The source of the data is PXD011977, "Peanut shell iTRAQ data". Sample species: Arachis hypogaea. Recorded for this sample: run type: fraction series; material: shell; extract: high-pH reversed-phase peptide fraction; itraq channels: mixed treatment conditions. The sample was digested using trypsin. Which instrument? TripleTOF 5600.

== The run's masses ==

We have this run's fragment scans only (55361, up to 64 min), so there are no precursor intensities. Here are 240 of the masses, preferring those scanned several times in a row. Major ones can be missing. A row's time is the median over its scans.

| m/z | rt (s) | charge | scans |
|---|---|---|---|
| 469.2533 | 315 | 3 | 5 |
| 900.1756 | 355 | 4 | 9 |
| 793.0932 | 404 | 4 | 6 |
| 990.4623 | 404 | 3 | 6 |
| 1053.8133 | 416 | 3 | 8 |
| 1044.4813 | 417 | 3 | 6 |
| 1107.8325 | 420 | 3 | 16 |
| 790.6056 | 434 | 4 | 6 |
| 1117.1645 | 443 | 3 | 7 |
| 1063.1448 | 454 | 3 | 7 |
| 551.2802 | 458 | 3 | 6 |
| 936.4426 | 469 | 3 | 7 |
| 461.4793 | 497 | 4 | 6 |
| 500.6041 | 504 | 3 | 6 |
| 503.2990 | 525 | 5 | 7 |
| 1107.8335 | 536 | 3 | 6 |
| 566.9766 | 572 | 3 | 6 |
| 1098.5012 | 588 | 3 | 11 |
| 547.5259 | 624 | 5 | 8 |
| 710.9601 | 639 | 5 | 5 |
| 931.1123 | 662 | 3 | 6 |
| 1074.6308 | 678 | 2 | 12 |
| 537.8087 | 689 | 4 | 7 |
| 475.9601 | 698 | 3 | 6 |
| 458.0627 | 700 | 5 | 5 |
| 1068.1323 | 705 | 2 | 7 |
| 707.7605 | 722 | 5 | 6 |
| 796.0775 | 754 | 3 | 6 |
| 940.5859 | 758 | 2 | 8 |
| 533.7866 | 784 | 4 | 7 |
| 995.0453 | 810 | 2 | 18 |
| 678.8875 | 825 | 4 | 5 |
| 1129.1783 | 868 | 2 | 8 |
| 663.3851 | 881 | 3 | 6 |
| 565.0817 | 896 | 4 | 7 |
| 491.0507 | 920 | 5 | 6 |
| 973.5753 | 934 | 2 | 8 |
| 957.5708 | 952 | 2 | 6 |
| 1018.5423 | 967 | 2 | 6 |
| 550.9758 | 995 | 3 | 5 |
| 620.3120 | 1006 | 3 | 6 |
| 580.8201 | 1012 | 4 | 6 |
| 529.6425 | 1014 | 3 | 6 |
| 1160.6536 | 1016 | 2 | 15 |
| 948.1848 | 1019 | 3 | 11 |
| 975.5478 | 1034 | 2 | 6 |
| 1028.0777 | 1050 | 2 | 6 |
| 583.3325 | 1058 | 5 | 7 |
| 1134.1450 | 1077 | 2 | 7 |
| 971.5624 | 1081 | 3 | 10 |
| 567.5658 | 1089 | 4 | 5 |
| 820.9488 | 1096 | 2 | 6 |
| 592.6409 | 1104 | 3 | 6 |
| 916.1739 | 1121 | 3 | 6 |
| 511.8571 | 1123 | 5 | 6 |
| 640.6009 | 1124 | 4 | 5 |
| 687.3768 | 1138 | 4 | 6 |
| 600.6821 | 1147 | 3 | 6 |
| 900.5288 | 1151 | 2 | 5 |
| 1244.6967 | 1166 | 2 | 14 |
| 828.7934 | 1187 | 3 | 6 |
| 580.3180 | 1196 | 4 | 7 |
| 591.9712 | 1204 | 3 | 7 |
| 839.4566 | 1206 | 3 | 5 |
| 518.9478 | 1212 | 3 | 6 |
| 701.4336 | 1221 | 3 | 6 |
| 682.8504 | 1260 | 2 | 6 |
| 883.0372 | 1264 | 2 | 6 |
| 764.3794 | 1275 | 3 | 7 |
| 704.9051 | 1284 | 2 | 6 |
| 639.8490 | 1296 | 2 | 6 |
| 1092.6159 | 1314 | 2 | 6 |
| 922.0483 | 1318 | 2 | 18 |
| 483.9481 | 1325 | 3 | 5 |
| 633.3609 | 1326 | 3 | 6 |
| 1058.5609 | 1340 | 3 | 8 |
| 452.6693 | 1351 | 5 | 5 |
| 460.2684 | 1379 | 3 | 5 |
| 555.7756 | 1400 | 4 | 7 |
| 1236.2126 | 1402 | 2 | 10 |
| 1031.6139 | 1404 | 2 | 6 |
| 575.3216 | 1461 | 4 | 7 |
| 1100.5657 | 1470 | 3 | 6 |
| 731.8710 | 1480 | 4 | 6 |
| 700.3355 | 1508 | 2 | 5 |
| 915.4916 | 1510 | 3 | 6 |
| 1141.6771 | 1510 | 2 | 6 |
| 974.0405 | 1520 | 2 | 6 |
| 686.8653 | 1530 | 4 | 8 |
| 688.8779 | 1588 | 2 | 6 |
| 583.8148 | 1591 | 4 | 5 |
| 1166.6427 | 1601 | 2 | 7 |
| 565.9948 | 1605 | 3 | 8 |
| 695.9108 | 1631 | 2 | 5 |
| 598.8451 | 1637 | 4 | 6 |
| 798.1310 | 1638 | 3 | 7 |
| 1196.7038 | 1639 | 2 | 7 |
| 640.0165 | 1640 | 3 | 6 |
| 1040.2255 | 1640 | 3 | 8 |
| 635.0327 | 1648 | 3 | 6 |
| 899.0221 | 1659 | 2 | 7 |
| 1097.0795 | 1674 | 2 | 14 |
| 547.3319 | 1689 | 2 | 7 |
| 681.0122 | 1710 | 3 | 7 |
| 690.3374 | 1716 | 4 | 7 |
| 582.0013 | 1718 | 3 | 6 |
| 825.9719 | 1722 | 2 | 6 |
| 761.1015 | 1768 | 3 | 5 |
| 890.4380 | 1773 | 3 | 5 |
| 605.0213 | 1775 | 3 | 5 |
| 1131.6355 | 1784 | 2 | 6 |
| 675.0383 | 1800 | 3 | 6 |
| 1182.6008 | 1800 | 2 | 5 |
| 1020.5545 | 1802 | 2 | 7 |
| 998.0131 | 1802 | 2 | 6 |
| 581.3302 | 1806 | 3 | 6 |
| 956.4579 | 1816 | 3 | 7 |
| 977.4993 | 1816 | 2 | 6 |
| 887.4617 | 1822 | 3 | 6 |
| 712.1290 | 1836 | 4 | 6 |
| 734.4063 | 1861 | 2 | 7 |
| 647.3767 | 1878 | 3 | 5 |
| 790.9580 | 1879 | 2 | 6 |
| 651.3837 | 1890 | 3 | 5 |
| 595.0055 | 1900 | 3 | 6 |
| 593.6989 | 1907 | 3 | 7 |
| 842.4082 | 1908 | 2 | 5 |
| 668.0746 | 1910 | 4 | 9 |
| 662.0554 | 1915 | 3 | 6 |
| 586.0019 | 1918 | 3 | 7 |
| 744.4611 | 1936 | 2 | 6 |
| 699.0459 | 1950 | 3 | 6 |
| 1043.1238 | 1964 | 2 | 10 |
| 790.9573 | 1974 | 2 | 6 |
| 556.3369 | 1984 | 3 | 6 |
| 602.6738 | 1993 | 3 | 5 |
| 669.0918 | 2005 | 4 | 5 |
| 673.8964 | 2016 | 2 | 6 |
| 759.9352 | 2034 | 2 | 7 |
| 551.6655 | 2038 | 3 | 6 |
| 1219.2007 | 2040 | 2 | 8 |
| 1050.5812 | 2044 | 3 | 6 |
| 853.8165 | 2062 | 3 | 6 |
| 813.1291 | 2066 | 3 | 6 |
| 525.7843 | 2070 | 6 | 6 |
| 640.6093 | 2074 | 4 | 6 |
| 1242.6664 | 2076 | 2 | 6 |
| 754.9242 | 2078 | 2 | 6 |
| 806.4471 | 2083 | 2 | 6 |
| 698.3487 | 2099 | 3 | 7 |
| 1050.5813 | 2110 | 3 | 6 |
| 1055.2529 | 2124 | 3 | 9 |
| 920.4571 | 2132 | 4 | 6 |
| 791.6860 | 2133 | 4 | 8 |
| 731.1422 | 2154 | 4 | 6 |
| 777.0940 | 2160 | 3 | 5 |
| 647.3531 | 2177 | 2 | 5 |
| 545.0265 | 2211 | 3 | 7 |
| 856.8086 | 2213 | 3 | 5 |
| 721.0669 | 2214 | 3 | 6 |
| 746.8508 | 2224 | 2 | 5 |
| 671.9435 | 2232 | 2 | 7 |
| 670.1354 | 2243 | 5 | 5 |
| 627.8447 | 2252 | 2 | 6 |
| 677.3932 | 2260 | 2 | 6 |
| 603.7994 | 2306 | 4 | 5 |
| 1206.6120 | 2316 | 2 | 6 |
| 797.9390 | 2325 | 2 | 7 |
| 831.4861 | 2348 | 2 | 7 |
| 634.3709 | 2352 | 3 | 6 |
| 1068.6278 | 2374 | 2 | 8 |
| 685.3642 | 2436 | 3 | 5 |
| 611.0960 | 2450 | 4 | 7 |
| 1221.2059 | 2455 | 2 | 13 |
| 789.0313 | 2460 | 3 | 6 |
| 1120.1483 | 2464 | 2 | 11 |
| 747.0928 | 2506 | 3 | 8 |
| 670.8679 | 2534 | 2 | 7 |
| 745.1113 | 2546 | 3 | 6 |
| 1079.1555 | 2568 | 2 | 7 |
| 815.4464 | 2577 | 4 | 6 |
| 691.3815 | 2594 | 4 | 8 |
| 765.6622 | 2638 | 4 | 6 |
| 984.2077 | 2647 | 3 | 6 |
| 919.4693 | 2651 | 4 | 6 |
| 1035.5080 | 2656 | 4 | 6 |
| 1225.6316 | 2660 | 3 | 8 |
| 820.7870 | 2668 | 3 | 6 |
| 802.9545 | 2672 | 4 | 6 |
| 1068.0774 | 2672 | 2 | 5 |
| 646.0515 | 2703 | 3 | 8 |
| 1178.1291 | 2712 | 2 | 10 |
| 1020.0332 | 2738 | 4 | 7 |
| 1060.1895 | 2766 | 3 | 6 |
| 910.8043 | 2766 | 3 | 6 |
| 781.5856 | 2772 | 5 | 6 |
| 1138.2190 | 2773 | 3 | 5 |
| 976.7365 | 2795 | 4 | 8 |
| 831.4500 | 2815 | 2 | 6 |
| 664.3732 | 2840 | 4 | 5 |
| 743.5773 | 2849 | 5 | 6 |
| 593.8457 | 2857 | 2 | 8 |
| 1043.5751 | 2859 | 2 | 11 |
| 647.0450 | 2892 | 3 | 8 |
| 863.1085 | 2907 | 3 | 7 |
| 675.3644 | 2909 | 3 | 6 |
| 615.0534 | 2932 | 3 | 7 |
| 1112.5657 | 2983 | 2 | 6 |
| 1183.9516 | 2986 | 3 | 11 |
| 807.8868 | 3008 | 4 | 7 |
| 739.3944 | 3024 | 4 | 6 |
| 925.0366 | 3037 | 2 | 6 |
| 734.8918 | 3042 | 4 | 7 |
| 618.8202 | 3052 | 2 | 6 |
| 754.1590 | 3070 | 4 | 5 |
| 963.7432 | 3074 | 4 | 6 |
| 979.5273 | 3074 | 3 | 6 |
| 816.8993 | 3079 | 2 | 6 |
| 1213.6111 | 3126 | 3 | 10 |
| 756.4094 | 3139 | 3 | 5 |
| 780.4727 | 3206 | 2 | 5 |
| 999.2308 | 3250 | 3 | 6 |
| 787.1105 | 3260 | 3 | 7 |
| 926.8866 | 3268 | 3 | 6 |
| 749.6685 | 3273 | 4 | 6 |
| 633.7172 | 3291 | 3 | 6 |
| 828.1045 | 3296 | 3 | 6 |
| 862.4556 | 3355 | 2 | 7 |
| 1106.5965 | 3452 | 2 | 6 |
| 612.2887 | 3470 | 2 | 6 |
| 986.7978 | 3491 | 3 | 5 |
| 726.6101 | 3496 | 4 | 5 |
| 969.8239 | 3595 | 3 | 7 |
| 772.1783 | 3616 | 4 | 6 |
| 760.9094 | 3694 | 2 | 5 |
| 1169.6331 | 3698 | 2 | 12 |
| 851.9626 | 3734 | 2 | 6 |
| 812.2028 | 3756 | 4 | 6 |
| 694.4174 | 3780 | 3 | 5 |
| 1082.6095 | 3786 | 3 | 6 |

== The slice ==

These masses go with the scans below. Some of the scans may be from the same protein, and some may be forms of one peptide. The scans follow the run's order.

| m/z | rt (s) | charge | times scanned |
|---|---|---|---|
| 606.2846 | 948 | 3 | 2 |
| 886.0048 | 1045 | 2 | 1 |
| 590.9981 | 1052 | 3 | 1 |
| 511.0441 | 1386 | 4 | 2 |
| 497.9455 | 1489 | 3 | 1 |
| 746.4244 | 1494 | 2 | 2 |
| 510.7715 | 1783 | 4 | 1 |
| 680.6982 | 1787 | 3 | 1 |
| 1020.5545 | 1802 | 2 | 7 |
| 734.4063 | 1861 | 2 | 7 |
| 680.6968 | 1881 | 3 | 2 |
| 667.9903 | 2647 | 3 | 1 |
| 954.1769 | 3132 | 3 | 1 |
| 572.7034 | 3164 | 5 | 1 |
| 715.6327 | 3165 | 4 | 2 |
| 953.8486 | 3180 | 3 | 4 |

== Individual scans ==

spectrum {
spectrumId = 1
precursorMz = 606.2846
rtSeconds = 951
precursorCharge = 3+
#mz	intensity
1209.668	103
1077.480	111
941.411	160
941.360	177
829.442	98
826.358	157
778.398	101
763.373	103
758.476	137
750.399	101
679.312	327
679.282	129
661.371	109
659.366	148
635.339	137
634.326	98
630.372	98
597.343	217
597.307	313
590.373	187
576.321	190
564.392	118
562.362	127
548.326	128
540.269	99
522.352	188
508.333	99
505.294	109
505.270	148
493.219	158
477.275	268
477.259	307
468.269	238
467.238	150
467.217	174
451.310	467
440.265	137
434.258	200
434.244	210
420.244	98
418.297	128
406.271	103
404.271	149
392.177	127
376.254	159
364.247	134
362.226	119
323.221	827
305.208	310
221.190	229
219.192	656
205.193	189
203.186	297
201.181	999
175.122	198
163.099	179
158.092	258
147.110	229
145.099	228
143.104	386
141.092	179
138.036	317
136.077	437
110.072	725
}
Likeliest peptide: (+304.21)-EAEQ(+0.98)IDEGFTC(+57.02)GR
Match confidence: tentative
Runners-up: (+304.21)-EAEQIDEGFTC(+57.02)GR isolated at M+1 (speculative)
The extra dalton could be deamidation or an isotope peak.
Peak labels, taking the likeliest candidate:
- 158.092: y1-NH3
- 175.122: y1
- 392.177: y3
- 434.258: b1
- 493.219: y4
- 505.294: b2
- 634.326: b3
- 763.373: b4
- 826.358: y7
- 941.360: y8

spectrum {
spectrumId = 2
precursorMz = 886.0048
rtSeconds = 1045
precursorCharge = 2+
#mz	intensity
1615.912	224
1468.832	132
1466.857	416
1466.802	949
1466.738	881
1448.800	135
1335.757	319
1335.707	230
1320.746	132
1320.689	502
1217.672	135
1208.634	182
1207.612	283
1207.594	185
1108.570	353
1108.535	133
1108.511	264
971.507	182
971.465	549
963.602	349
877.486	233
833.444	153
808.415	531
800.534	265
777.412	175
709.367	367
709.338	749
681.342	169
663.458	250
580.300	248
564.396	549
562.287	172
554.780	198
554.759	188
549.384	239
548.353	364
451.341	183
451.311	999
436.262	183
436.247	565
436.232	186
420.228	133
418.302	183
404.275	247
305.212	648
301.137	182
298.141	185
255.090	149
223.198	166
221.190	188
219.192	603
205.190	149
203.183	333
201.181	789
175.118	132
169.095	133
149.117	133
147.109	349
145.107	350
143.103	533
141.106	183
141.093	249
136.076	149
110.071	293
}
Likeliest peptide: (+304.21)-MGSEVYHVLK(+304.21)
Match confidence: firm
Runners-up: none
Peak labels:
- 110.071: immonium H
- 136.076: immonium Y
- 305.212: whole tag
- 436.247: b1
- 451.311: y1
- 554.780: b7 2+
- 562.287: b3-H2O
- 564.396: y2
- 580.300: b3
- 663.458: y3
- 709.338: b4
- 800.534: y4
- 808.415: b5
- 877.486: prec-NH3 2+
- 963.602: y5
- 971.465: b6
- 1108.535: b7
- 1207.612: b8
- 1320.689: b9
- 1335.757: y9

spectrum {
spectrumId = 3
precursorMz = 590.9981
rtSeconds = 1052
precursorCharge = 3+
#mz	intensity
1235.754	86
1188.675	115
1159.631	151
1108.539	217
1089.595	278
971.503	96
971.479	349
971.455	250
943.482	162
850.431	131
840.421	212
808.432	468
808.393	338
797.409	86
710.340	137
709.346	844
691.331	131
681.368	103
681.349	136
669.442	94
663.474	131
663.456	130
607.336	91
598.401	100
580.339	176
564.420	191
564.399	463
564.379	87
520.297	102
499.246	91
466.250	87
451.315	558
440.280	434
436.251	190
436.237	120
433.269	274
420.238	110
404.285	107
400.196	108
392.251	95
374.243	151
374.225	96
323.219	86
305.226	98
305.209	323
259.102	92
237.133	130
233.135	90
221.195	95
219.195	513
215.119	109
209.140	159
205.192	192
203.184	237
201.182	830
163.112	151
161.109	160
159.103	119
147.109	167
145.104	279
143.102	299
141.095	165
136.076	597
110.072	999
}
Same neutral mass as scan 2, at another charge and at about the same time. The peaks in common include that scan's b1, b4, b6, b7, y1, y2 and y3.
Likeliest peptide: (+304.21)-MGSEVYHVLK(+304.21)
Match confidence: firm
Runners-up: none
Peak labels:
- 110.072: immonium H
- 136.076: immonium Y
- 305.209: whole tag
- 392.251: y4-NH3 2+
- 400.196: int VYH
- 436.251: b1
- 451.315: y1
- 564.399: y2
- 663.474: y3
- 681.349: a4
- 691.331: b4-H2O
- 709.346: b4
- 943.482: a6
- 971.479: b6
- 1108.539: b7

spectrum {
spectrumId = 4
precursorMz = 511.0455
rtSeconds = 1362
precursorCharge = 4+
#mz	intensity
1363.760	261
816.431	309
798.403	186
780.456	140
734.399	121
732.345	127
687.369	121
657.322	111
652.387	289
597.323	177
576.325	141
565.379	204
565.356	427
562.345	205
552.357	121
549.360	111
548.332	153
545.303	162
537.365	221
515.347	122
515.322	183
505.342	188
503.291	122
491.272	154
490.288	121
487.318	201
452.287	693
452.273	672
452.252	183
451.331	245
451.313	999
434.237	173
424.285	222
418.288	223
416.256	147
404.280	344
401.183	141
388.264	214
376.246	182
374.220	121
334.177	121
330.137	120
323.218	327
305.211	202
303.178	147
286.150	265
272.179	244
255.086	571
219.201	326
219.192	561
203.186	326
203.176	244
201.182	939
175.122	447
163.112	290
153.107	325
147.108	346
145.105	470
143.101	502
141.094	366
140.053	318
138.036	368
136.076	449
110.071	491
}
Likeliest peptide: (+304.21)-FLIDK(+304.21)EGDVIQR
Match confidence: firm
Runners-up: none
Peak labels:
- 175.122: y1
- 286.150: y2-NH3
- 303.178: y2
- 305.211: whole tag
- 416.256: y3
- 424.285: a1
- 452.287: b1
- 515.322: y4
- 537.365: a2
- 565.356: b2
- 687.369: y6
- 734.399: int DK(+304.21)EG
- 798.403: y7-H2O
- 816.431: y7
- 1363.760: y9

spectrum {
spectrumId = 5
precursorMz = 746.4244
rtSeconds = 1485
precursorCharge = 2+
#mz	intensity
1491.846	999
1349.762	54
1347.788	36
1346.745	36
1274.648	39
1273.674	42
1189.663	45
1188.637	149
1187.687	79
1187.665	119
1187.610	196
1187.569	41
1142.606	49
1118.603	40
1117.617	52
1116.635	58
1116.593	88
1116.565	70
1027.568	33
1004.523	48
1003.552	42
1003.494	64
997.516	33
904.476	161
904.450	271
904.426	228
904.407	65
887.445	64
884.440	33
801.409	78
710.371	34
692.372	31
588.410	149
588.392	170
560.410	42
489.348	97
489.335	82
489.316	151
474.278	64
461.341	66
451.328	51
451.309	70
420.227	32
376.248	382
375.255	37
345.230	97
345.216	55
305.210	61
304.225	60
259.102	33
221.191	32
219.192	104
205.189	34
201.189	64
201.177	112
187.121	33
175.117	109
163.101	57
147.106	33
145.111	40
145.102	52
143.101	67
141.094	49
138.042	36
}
Likeliest peptide: (+304.21)-ALVPGFEEGIR
Match confidence: firm
Runners-up: none
Peak labels:
- 175.117: y1
- 305.210: whole tag
- 345.230: y3
- 376.248: b1
- 461.341: a2
- 489.335: b2
- 560.410: a3
- 588.410: b3
- 904.450: y8
- 1116.593: y10
- 1491.846: prec

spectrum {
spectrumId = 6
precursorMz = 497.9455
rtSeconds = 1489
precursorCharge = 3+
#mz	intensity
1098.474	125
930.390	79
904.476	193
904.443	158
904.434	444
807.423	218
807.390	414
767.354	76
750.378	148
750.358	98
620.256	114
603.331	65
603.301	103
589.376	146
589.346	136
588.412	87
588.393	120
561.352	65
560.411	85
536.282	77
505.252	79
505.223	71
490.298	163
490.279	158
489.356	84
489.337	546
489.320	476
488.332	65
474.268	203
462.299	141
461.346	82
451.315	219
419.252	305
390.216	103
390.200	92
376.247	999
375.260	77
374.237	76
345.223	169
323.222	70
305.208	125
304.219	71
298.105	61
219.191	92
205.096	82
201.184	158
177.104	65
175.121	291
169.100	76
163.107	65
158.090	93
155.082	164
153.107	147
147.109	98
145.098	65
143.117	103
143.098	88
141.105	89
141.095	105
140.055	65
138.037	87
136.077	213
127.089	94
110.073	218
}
The same neutral mass as scan 5, at another charge and at about the same time. The peaks in common include scan 5's b1, b2, y1, y3 and y8.
Likeliest peptide: (+304.21)-ALVPGFEEGIR
Match confidence: firm
Runners-up: none
Peak labels:
- 158.090: y1-NH3
- 175.121: y1
- 305.208: whole tag
- 345.223: y3
- 376.247: b1
- 461.346: a2
- 474.268: y4
- 489.337: b2
- 560.411: a3
- 588.393: b3
- 603.301: y5
- 750.378: y6
- 807.390: y7
- 904.443: y8

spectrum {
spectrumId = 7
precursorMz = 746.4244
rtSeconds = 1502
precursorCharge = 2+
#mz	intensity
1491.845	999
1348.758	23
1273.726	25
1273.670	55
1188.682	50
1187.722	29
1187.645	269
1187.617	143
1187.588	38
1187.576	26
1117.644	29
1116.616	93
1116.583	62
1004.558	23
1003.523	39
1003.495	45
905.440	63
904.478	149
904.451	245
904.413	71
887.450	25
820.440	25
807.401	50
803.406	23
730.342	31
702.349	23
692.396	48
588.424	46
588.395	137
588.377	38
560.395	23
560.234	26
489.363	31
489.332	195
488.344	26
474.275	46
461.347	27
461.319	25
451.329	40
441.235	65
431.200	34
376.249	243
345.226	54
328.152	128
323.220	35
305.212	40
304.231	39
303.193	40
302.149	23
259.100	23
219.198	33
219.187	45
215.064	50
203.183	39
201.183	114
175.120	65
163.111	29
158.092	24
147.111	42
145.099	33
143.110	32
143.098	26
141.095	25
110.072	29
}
The same precursor as scan 5 and at about the same time. Recurring here: that scan's b1, b2, b3, y1, y3, y8 and y10.
Likeliest peptide: (+304.21)-ALVPGFEEGIR
Match confidence: firm
Runners-up: none
Peak labels:
- 158.092: y1-NH3
- 175.120: y1
- 302.149: int PGF
- 305.212: whole tag
- 345.226: y3
- 376.249: b1
- 461.347: a2
- 474.275: y4
- 489.332: b2
- 560.234: int PGFEE
- 588.395: b3
- 807.401: y7
- 904.451: y8
- 1003.523: y9
- 1116.616: y10
- 1491.845: prec

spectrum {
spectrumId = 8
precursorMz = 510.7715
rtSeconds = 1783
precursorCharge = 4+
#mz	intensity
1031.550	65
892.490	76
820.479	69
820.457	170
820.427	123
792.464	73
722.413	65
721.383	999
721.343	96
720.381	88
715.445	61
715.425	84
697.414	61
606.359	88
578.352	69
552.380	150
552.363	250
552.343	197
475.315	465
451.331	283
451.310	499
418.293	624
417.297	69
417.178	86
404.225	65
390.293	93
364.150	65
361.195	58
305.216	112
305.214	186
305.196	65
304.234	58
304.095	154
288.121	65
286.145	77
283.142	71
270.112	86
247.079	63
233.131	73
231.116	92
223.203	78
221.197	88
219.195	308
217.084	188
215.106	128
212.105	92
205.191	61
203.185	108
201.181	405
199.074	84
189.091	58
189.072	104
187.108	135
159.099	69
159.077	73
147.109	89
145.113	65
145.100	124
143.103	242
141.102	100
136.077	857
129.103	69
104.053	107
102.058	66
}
Likeliest peptide: (+304.21)-IGMDVAASEFYTK(+304.21)
Match confidence: firm
Runners-up: none
Peak labels:
- 104.053: immonium M
- 136.077: immonium Y
- 159.077: int AS
- 304.095: int GMD
- 364.150: int SEF
- 417.178: int MDVA
- 418.293: b1
- 451.310: y1
- 475.315: b2
- 552.363: y2
- 606.359: b3
- 697.414: y3-H2O
- 715.425: y3
- 721.383: b4
- 820.457: b5
- 1031.550: b8-H2O

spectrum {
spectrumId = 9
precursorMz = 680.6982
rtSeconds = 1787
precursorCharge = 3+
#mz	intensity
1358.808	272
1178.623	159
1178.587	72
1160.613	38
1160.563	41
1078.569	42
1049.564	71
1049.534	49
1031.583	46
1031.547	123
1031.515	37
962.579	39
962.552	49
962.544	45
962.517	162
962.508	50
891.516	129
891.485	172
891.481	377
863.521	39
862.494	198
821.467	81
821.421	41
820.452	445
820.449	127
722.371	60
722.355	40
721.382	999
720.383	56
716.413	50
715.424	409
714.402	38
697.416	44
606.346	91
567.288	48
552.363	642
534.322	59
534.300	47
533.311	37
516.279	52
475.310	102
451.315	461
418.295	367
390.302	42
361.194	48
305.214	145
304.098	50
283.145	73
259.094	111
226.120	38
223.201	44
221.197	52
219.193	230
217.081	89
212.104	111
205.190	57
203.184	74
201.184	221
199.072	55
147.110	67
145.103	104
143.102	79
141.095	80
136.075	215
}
Same neutral mass as scan 8, at another charge and at about the same time. Shared peaks include that scan's b1, b2, b3, b4, b5, y1, y2 and y3.
Likeliest peptide: (+304.21)-IGMDVAASEFYTK(+304.21)
Match confidence: firm
Runners-up: none
Peak labels:
- 136.075: immonium Y
- 199.072: int SE-H2O
- 217.081: int SE
- 305.214: whole tag
- 390.302: a1
- 418.295: b1
- 451.315: y1
- 475.310: b2
- 552.363: y2
- 606.346: b3
- 697.416: y3-H2O
- 715.424: y3
- 721.382: b4
- 820.452: b5
- 862.494: y4
- 891.485: b6
- 962.517: b7
- 1031.547: b8-H2O
- 1049.564: b8
- 1078.569: y6
- 1178.587: b9

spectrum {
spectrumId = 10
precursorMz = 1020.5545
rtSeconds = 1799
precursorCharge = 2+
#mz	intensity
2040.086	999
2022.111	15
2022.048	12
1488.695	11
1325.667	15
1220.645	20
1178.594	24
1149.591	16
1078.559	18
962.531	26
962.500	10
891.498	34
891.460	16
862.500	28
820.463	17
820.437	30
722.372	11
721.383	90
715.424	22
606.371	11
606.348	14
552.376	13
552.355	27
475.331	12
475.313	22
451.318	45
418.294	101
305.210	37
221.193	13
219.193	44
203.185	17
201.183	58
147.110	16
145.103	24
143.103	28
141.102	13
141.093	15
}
The same neutral mass as scan 9, at another charge and at about the same time. The peaks in common include scan 9's b6, b7, b9, y1, y2, y3, y4 and y6.
Likeliest peptide: (+304.21)-IGMDVAASEFYTK(+304.21)
Match confidence: firm
Runners-up: none
Peak labels:
- 305.210: whole tag
- 418.294: b1
- 451.318: y1
- 475.313: b2
- 552.376: y2
- 606.348: b3
- 715.424: y3
- 721.383: b4
- 820.463: b5
- 862.500: y4
- 891.498: b6
- 962.531: b7
- 1078.559: y6
- 1149.591: y7
- 1178.594: b9
- 1220.645: y8
- 1325.667: b10
- 2040.086: prec

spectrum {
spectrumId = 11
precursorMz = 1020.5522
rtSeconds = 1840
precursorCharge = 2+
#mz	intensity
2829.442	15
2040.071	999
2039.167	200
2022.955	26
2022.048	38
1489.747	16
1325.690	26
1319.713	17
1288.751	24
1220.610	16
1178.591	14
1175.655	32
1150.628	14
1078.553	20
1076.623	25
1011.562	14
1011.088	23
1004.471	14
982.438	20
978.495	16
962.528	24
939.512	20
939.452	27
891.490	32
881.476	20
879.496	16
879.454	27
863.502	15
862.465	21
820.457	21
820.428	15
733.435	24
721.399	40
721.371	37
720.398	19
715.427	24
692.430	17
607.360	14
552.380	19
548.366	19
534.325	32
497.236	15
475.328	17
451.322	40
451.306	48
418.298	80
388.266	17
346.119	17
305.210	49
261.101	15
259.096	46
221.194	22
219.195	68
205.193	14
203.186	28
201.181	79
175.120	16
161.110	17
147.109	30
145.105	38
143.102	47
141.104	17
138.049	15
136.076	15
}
The same precursor as scan 10. Recurring here: that scan's b5, b6, b7, b9, b10, y1, y3 and y6.
Likeliest peptide: (+304.21)-IGMDVAASEFYTK(+304.21)
Match confidence: good
Runners-up: none
Peak labels:
- 136.076: immonium Y
- 305.210: whole tag
- 418.298: b1
- 451.322: y1
- 715.427: y3
- 721.399: b4
- 820.457: b5
- 891.490: b6
- 962.528: b7
- 1011.562: prec-H2O 2+
- 1078.553: y6
- 1178.591: b9
- 1319.713: y9
- 1325.690: b10

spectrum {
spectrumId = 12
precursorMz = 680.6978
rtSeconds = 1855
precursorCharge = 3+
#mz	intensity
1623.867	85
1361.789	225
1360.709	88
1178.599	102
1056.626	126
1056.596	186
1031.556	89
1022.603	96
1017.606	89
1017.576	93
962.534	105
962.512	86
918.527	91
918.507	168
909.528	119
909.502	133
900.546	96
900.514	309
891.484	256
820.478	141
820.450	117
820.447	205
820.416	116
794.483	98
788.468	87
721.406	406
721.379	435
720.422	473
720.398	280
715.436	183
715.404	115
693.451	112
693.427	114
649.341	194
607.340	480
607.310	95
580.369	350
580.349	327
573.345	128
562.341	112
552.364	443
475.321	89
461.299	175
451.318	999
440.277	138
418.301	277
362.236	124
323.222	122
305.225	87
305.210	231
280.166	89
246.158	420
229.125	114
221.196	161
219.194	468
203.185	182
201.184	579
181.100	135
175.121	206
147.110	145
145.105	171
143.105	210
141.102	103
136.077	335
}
Same precursor as scan 9. Shared peaks include scan 9's b4, b5, b6, b7, b9, y1, y2 and y3.
Likeliest peptide: (+304.21)-IGMDVAASEFYTK(+304.21)
Match confidence: firm
Runners-up: none
Peak labels:
- 136.077: immonium Y
- 305.210: whole tag
- 418.301: b1
- 451.318: y1
- 475.321: b2
- 552.364: y2
- 715.436: y3
- 721.379: b4
- 820.450: b5
- 891.484: b6
- 962.534: b7
- 1031.556: b8-H2O
- 1178.599: b9

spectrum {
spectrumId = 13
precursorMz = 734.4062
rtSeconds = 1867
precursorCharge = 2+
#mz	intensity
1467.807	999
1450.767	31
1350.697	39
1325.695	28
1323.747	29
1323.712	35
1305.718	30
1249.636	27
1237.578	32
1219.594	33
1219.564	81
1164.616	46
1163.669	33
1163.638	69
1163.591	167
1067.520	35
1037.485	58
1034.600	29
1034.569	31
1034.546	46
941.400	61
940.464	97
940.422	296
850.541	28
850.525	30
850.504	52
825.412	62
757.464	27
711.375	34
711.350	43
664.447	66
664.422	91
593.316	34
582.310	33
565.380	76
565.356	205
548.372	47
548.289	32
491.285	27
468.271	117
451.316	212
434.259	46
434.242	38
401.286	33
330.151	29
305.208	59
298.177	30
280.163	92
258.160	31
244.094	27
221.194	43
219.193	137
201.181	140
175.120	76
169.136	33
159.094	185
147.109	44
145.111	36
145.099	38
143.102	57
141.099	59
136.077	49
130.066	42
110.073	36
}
Likeliest peptide: (+304.21)-ENYINELIR
Match confidence: good
Runners-up: none
Peak labels:
- 136.077: immonium Y
- 175.120: y1
- 401.286: y3
- 434.259: b1
- 548.289: b2
- 711.350: b3
- 757.464: y6
- 1034.569: y8
- 1067.520: b6
- 1163.591: b7-NH3
- 1467.807: prec

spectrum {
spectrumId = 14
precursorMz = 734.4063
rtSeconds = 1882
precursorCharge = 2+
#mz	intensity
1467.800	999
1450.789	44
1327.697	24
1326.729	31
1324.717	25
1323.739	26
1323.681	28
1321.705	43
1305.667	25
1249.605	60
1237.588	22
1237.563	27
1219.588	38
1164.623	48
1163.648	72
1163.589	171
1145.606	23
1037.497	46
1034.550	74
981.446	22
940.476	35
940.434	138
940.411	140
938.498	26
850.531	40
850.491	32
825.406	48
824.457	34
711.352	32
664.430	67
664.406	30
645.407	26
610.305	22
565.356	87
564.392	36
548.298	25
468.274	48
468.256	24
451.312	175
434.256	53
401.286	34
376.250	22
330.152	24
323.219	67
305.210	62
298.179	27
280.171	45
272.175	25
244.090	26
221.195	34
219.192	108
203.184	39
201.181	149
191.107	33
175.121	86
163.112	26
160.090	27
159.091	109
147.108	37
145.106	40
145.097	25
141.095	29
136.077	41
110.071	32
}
Same precursor as scan 13 and at about the same time. Recurring here: scan 13's b1, b2, b3, y1, y3 and y8.
Likeliest peptide: (+304.21)-ENYINELIR
Match confidence: good
Runners-up: none
Peak labels:
- 136.077: immonium Y
- 175.121: y1
- 401.286: y3
- 434.256: b1
- 548.298: b2
- 711.352: b3
- 824.457: b4
- 938.498: b5
- 1034.550: y8
- 1163.589: b7-NH3

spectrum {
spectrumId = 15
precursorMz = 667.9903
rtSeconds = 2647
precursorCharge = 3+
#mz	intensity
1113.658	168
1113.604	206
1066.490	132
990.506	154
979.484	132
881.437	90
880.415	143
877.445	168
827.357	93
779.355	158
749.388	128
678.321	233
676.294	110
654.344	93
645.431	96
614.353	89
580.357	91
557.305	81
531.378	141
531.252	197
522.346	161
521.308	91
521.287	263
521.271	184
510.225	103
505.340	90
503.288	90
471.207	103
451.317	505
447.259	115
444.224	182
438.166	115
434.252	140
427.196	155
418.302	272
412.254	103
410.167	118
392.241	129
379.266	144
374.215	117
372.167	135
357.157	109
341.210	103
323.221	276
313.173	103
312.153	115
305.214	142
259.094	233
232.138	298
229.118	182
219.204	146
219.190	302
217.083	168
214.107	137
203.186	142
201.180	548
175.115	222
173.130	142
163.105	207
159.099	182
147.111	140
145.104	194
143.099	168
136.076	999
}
Likeliest peptide: (+42.01)-SSIGTGYDLSVTTFSPDGR
Match confidence: good
Runners-up: none
Peak labels:
- 136.076: immonium Y
- 217.083: b2
- 232.138: y2
- 312.153: b3-H2O
- 427.196: y4-NH3
- 444.224: y4
- 531.252: y5
- 678.321: y6
- 779.355: y7
- 880.415: y8
- 979.484: y9

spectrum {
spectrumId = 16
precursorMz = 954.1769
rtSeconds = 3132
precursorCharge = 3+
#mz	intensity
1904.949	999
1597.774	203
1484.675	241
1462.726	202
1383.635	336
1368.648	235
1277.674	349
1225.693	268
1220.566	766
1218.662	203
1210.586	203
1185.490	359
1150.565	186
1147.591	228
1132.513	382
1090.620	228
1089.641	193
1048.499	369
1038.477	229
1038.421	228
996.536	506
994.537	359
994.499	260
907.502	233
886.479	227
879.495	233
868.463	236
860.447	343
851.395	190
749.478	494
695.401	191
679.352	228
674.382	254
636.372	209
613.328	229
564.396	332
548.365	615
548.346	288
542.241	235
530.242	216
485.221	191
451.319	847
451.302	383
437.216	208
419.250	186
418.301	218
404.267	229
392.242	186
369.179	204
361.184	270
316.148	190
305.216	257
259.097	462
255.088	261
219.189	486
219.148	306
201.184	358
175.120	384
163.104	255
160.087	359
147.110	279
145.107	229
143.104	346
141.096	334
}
Likeliest peptide: (+304.21)-SGETEDNFIADLSVGLASGQIK(+304.21) isolated at M+1
Match confidence: speculative
Runners-up: (+304.21)-SGETEDN(+0.98)FIADLSVGLASGQIK(+304.21) (speculative)
The extra dalton could be deamidation or an isotope peak.
Peak labels, taking the likeliest candidate:
- 392.242: b1
- 451.319: y1
- 564.396: y2
- 679.352: b4
- 749.478: y4
- 1368.648: b10

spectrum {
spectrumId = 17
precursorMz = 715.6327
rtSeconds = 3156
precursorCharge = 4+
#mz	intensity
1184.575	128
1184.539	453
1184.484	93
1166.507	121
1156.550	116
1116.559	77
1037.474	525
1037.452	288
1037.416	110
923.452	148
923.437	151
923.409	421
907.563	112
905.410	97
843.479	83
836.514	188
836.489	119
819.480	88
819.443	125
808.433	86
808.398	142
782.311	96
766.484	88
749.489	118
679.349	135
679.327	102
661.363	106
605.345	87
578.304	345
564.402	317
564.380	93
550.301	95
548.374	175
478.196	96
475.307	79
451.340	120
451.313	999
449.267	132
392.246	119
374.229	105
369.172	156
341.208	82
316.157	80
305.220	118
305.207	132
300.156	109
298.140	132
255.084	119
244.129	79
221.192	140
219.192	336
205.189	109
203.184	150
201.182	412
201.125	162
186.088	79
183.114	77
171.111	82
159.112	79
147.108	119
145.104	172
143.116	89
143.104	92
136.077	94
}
Likeliest peptide: (+304.21)-SGETEDNFIADLSVGLASGQIK(+304.21)
Match confidence: firm
Runners-up: none
Peak labels:
- 244.129: int SVG
- 300.156: int IAD
- 392.246: b1
- 449.267: b2
- 451.313: y1
- 564.402: y2
- 578.304: b3
- 679.349: b4
- 749.489: y4
- 808.398: b5
- 819.480: y5-NH3
- 836.514: y5
- 905.410: b6-H2O
- 907.563: y6
- 923.437: b6
- 1037.474: b7
- 1156.550: a8
- 1166.507: b8-H2O
- 1184.539: b8

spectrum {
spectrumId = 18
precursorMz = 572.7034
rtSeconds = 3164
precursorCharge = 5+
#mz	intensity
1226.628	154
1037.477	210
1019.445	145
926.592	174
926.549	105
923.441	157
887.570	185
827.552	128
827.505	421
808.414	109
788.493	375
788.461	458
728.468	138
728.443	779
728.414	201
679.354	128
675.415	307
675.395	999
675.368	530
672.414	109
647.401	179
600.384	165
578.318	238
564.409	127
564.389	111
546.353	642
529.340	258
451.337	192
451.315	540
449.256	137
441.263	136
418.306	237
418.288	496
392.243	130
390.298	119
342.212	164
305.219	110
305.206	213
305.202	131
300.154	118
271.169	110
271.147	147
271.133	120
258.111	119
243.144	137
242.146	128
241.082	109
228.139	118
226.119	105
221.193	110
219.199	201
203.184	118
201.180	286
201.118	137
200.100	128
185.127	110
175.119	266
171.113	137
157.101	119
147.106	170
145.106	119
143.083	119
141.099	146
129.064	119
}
The same neutral mass as scan 17, at another charge and at about the same time. Recurring here: scan 17's b1, b4, b5, b6, b7, y1 and y2.
Likeliest peptide: (+304.21)-SGETEDNFIADLSVGLASGQIK(+304.21)
Match confidence: good
Runners-up: none
Peak labels:
- 392.243: b1
- 451.315: y1
- 564.409: y2
- 578.318: b3
- 679.354: b4
- 808.414: b5
- 923.441: b6
- 1019.445: b7-H2O
- 1037.477: b7
Looks chimeric with: (+304.21)-LQEIVVGAAAVAIR [z=3] - y1 175.119, y6 600.384, y8 728.443, b4 788.493, y10 926.592

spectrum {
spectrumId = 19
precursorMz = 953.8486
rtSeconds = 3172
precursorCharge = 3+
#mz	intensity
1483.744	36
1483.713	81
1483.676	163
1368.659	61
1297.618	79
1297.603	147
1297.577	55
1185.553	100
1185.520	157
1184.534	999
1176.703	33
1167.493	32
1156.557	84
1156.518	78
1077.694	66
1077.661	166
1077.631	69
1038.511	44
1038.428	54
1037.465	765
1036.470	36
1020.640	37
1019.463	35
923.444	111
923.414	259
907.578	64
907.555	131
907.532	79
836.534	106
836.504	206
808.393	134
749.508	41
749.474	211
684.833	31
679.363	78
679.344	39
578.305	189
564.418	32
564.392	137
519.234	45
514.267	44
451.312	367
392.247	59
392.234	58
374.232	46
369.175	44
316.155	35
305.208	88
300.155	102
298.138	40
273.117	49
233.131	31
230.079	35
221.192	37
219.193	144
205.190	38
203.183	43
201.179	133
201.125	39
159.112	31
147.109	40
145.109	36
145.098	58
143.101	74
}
Same neutral mass as scan 17, in a different charge state and at about the same time. Shared peaks include scan 17's b5, b7, b8, y1, y2, y4, y5 and y6.
Likeliest peptide: (+304.21)-SGETEDNFIADLSVGLASGQIK(+304.21)
Match confidence: firm
Runners-up: none
Peak labels:
- 273.117: int SGQ
- 300.155: int IAD
- 305.208: whole tag
- 392.247: b1
- 451.312: y1
- 564.392: y2
- 578.305: b3
- 679.363: b4
- 749.474: y4
- 808.393: b5
- 836.504: y5
- 907.555: y6
- 923.414: b6
- 1019.463: b7-H2O
- 1020.640: y7
- 1037.465: b7
- 1077.661: y8
- 1167.493: b8-NH3
- 1176.703: y9
- 1184.534: b8
- 1297.618: b9
- 1368.659: b10
- 1483.676: b11

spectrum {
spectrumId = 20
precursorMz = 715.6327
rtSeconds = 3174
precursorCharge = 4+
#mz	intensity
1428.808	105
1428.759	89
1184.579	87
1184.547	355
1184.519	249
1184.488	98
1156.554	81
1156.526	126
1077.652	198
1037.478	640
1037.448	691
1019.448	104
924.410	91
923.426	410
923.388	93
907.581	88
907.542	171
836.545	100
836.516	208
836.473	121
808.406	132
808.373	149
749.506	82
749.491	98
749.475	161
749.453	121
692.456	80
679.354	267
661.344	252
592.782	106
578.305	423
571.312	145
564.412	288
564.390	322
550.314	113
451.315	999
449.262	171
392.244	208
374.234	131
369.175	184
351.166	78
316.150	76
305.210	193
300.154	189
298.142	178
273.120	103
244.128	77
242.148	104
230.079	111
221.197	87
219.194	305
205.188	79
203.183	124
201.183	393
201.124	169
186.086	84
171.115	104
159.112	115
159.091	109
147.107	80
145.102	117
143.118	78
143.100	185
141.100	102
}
The same precursor as scan 17 and at about the same time. Recurring here: that scan's b6, b7, b8, y1, y2, y4, y5 and y6.
Likeliest peptide: (+304.21)-SGETEDNFIADLSVGLASGQIK(+304.21)
Match confidence: firm
Runners-up: none
Peak labels:
- 186.086: int GQ
- 201.124: int LS
- 230.079: int DN
- 242.148: int QI
- 244.128: int SVG
- 273.120: int SGQ
- 300.154: int IAD
- 305.210: whole tag
- 316.150: int DLS
- 392.244: b1
- 449.262: b2
- 451.315: y1
- 550.314: a3
- 564.412: y2
- 571.312: y19 4+
- 578.305: b3
- 661.344: b4-H2O
- 679.354: b4
- 692.456: y3
- 749.475: y4
- 808.406: b5
- 836.516: y5
- 907.542: y6
- 923.426: b6
- 1019.448: b7-H2O
- 1037.478: b7
- 1077.652: y8
- 1184.547: b8

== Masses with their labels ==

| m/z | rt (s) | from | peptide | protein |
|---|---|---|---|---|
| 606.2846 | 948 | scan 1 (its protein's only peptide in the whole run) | (+304.21)-EAEQ(+0.98)IDEGFTC(+57.02)GR (only a guess) | Vacuolar membrane protease (A0A444XSU3), if the peptide is right (rests on one peptide) |
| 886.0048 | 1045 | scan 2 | (+304.21)-MGSEVYHVLK(+304.21) | phosphopyruvate hydratase (A0A444X7E6) |
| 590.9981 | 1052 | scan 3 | (+304.21)-MGSEVYHVLK(+304.21) | phosphopyruvate hydratase (A0A444X7E6) |
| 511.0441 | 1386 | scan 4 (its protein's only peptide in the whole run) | (+304.21)-FLIDK(+304.21)EGDVIQR | Glutathione peroxidase (A0A444YH15) (rests on one peptide) |
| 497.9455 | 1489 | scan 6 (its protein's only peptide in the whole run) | (+304.21)-ALVPGFEEGIR | peptidylprolyl isomerase (A0A445AD11) (rests on one peptide) |
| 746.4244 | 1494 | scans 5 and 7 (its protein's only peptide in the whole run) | (+304.21)-ALVPGFEEGIR | peptidylprolyl isomerase (A0A445AD11) (rests on one peptide) |
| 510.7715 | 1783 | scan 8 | (+304.21)-IGMDVAASEFYTK(+304.21) | phosphopyruvate hydratase (A0A444X7E6) |
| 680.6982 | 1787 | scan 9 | (+304.21)-IGMDVAASEFYTK(+304.21) | phosphopyruvate hydratase (A0A444X7E6) |
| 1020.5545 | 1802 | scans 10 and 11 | (+304.21)-IGMDVAASEFYTK(+304.21) | phosphopyruvate hydratase (A0A444X7E6) |
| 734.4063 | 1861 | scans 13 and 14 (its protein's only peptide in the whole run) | (+304.21)-ENYINELIR | 60S ribosomal protein (A0A444YYB3) (rests on one peptide) |
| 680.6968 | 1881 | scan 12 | (+304.21)-IGMDVAASEFYTK(+304.21) | phosphopyruvate hydratase (A0A444X7E6) |
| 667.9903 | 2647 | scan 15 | (+42.01)-SSIGTGYDLSVTTFSPDGR | Proteasome subunit alpha type (A0A445B1X8) |
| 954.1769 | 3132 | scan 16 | (+304.21)-SGETEDNFIADLSVGLASGQIK(+304.21) isolated at M+1 (only a guess) | phosphopyruvate hydratase (A0A444X7E6), if the peptide is right |
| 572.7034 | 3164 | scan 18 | (+304.21)-SGETEDNFIADLSVGLASGQIK(+304.21) | phosphopyruvate hydratase (A0A444X7E6) |
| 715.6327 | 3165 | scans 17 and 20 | (+304.21)-SGETEDNFIADLSVGLASGQIK(+304.21) | phosphopyruvate hydratase (A0A444X7E6) |
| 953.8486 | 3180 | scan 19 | (+304.21)-SGETEDNFIADLSVGLASGQIK(+304.21) | phosphopyruvate hydratase (A0A444X7E6) |

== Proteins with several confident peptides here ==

- Scans 2, 3, 8, 9, 10, 11, 12, 17, 18, 19 and 20: 3 peptides of phosphopyruvate hydratase (Ahy_B10g105156, A0A444X7E6). These scans cover residues 242-251, 300-312 and 433-454 of its 490 residues. Scan 16 may belong here too.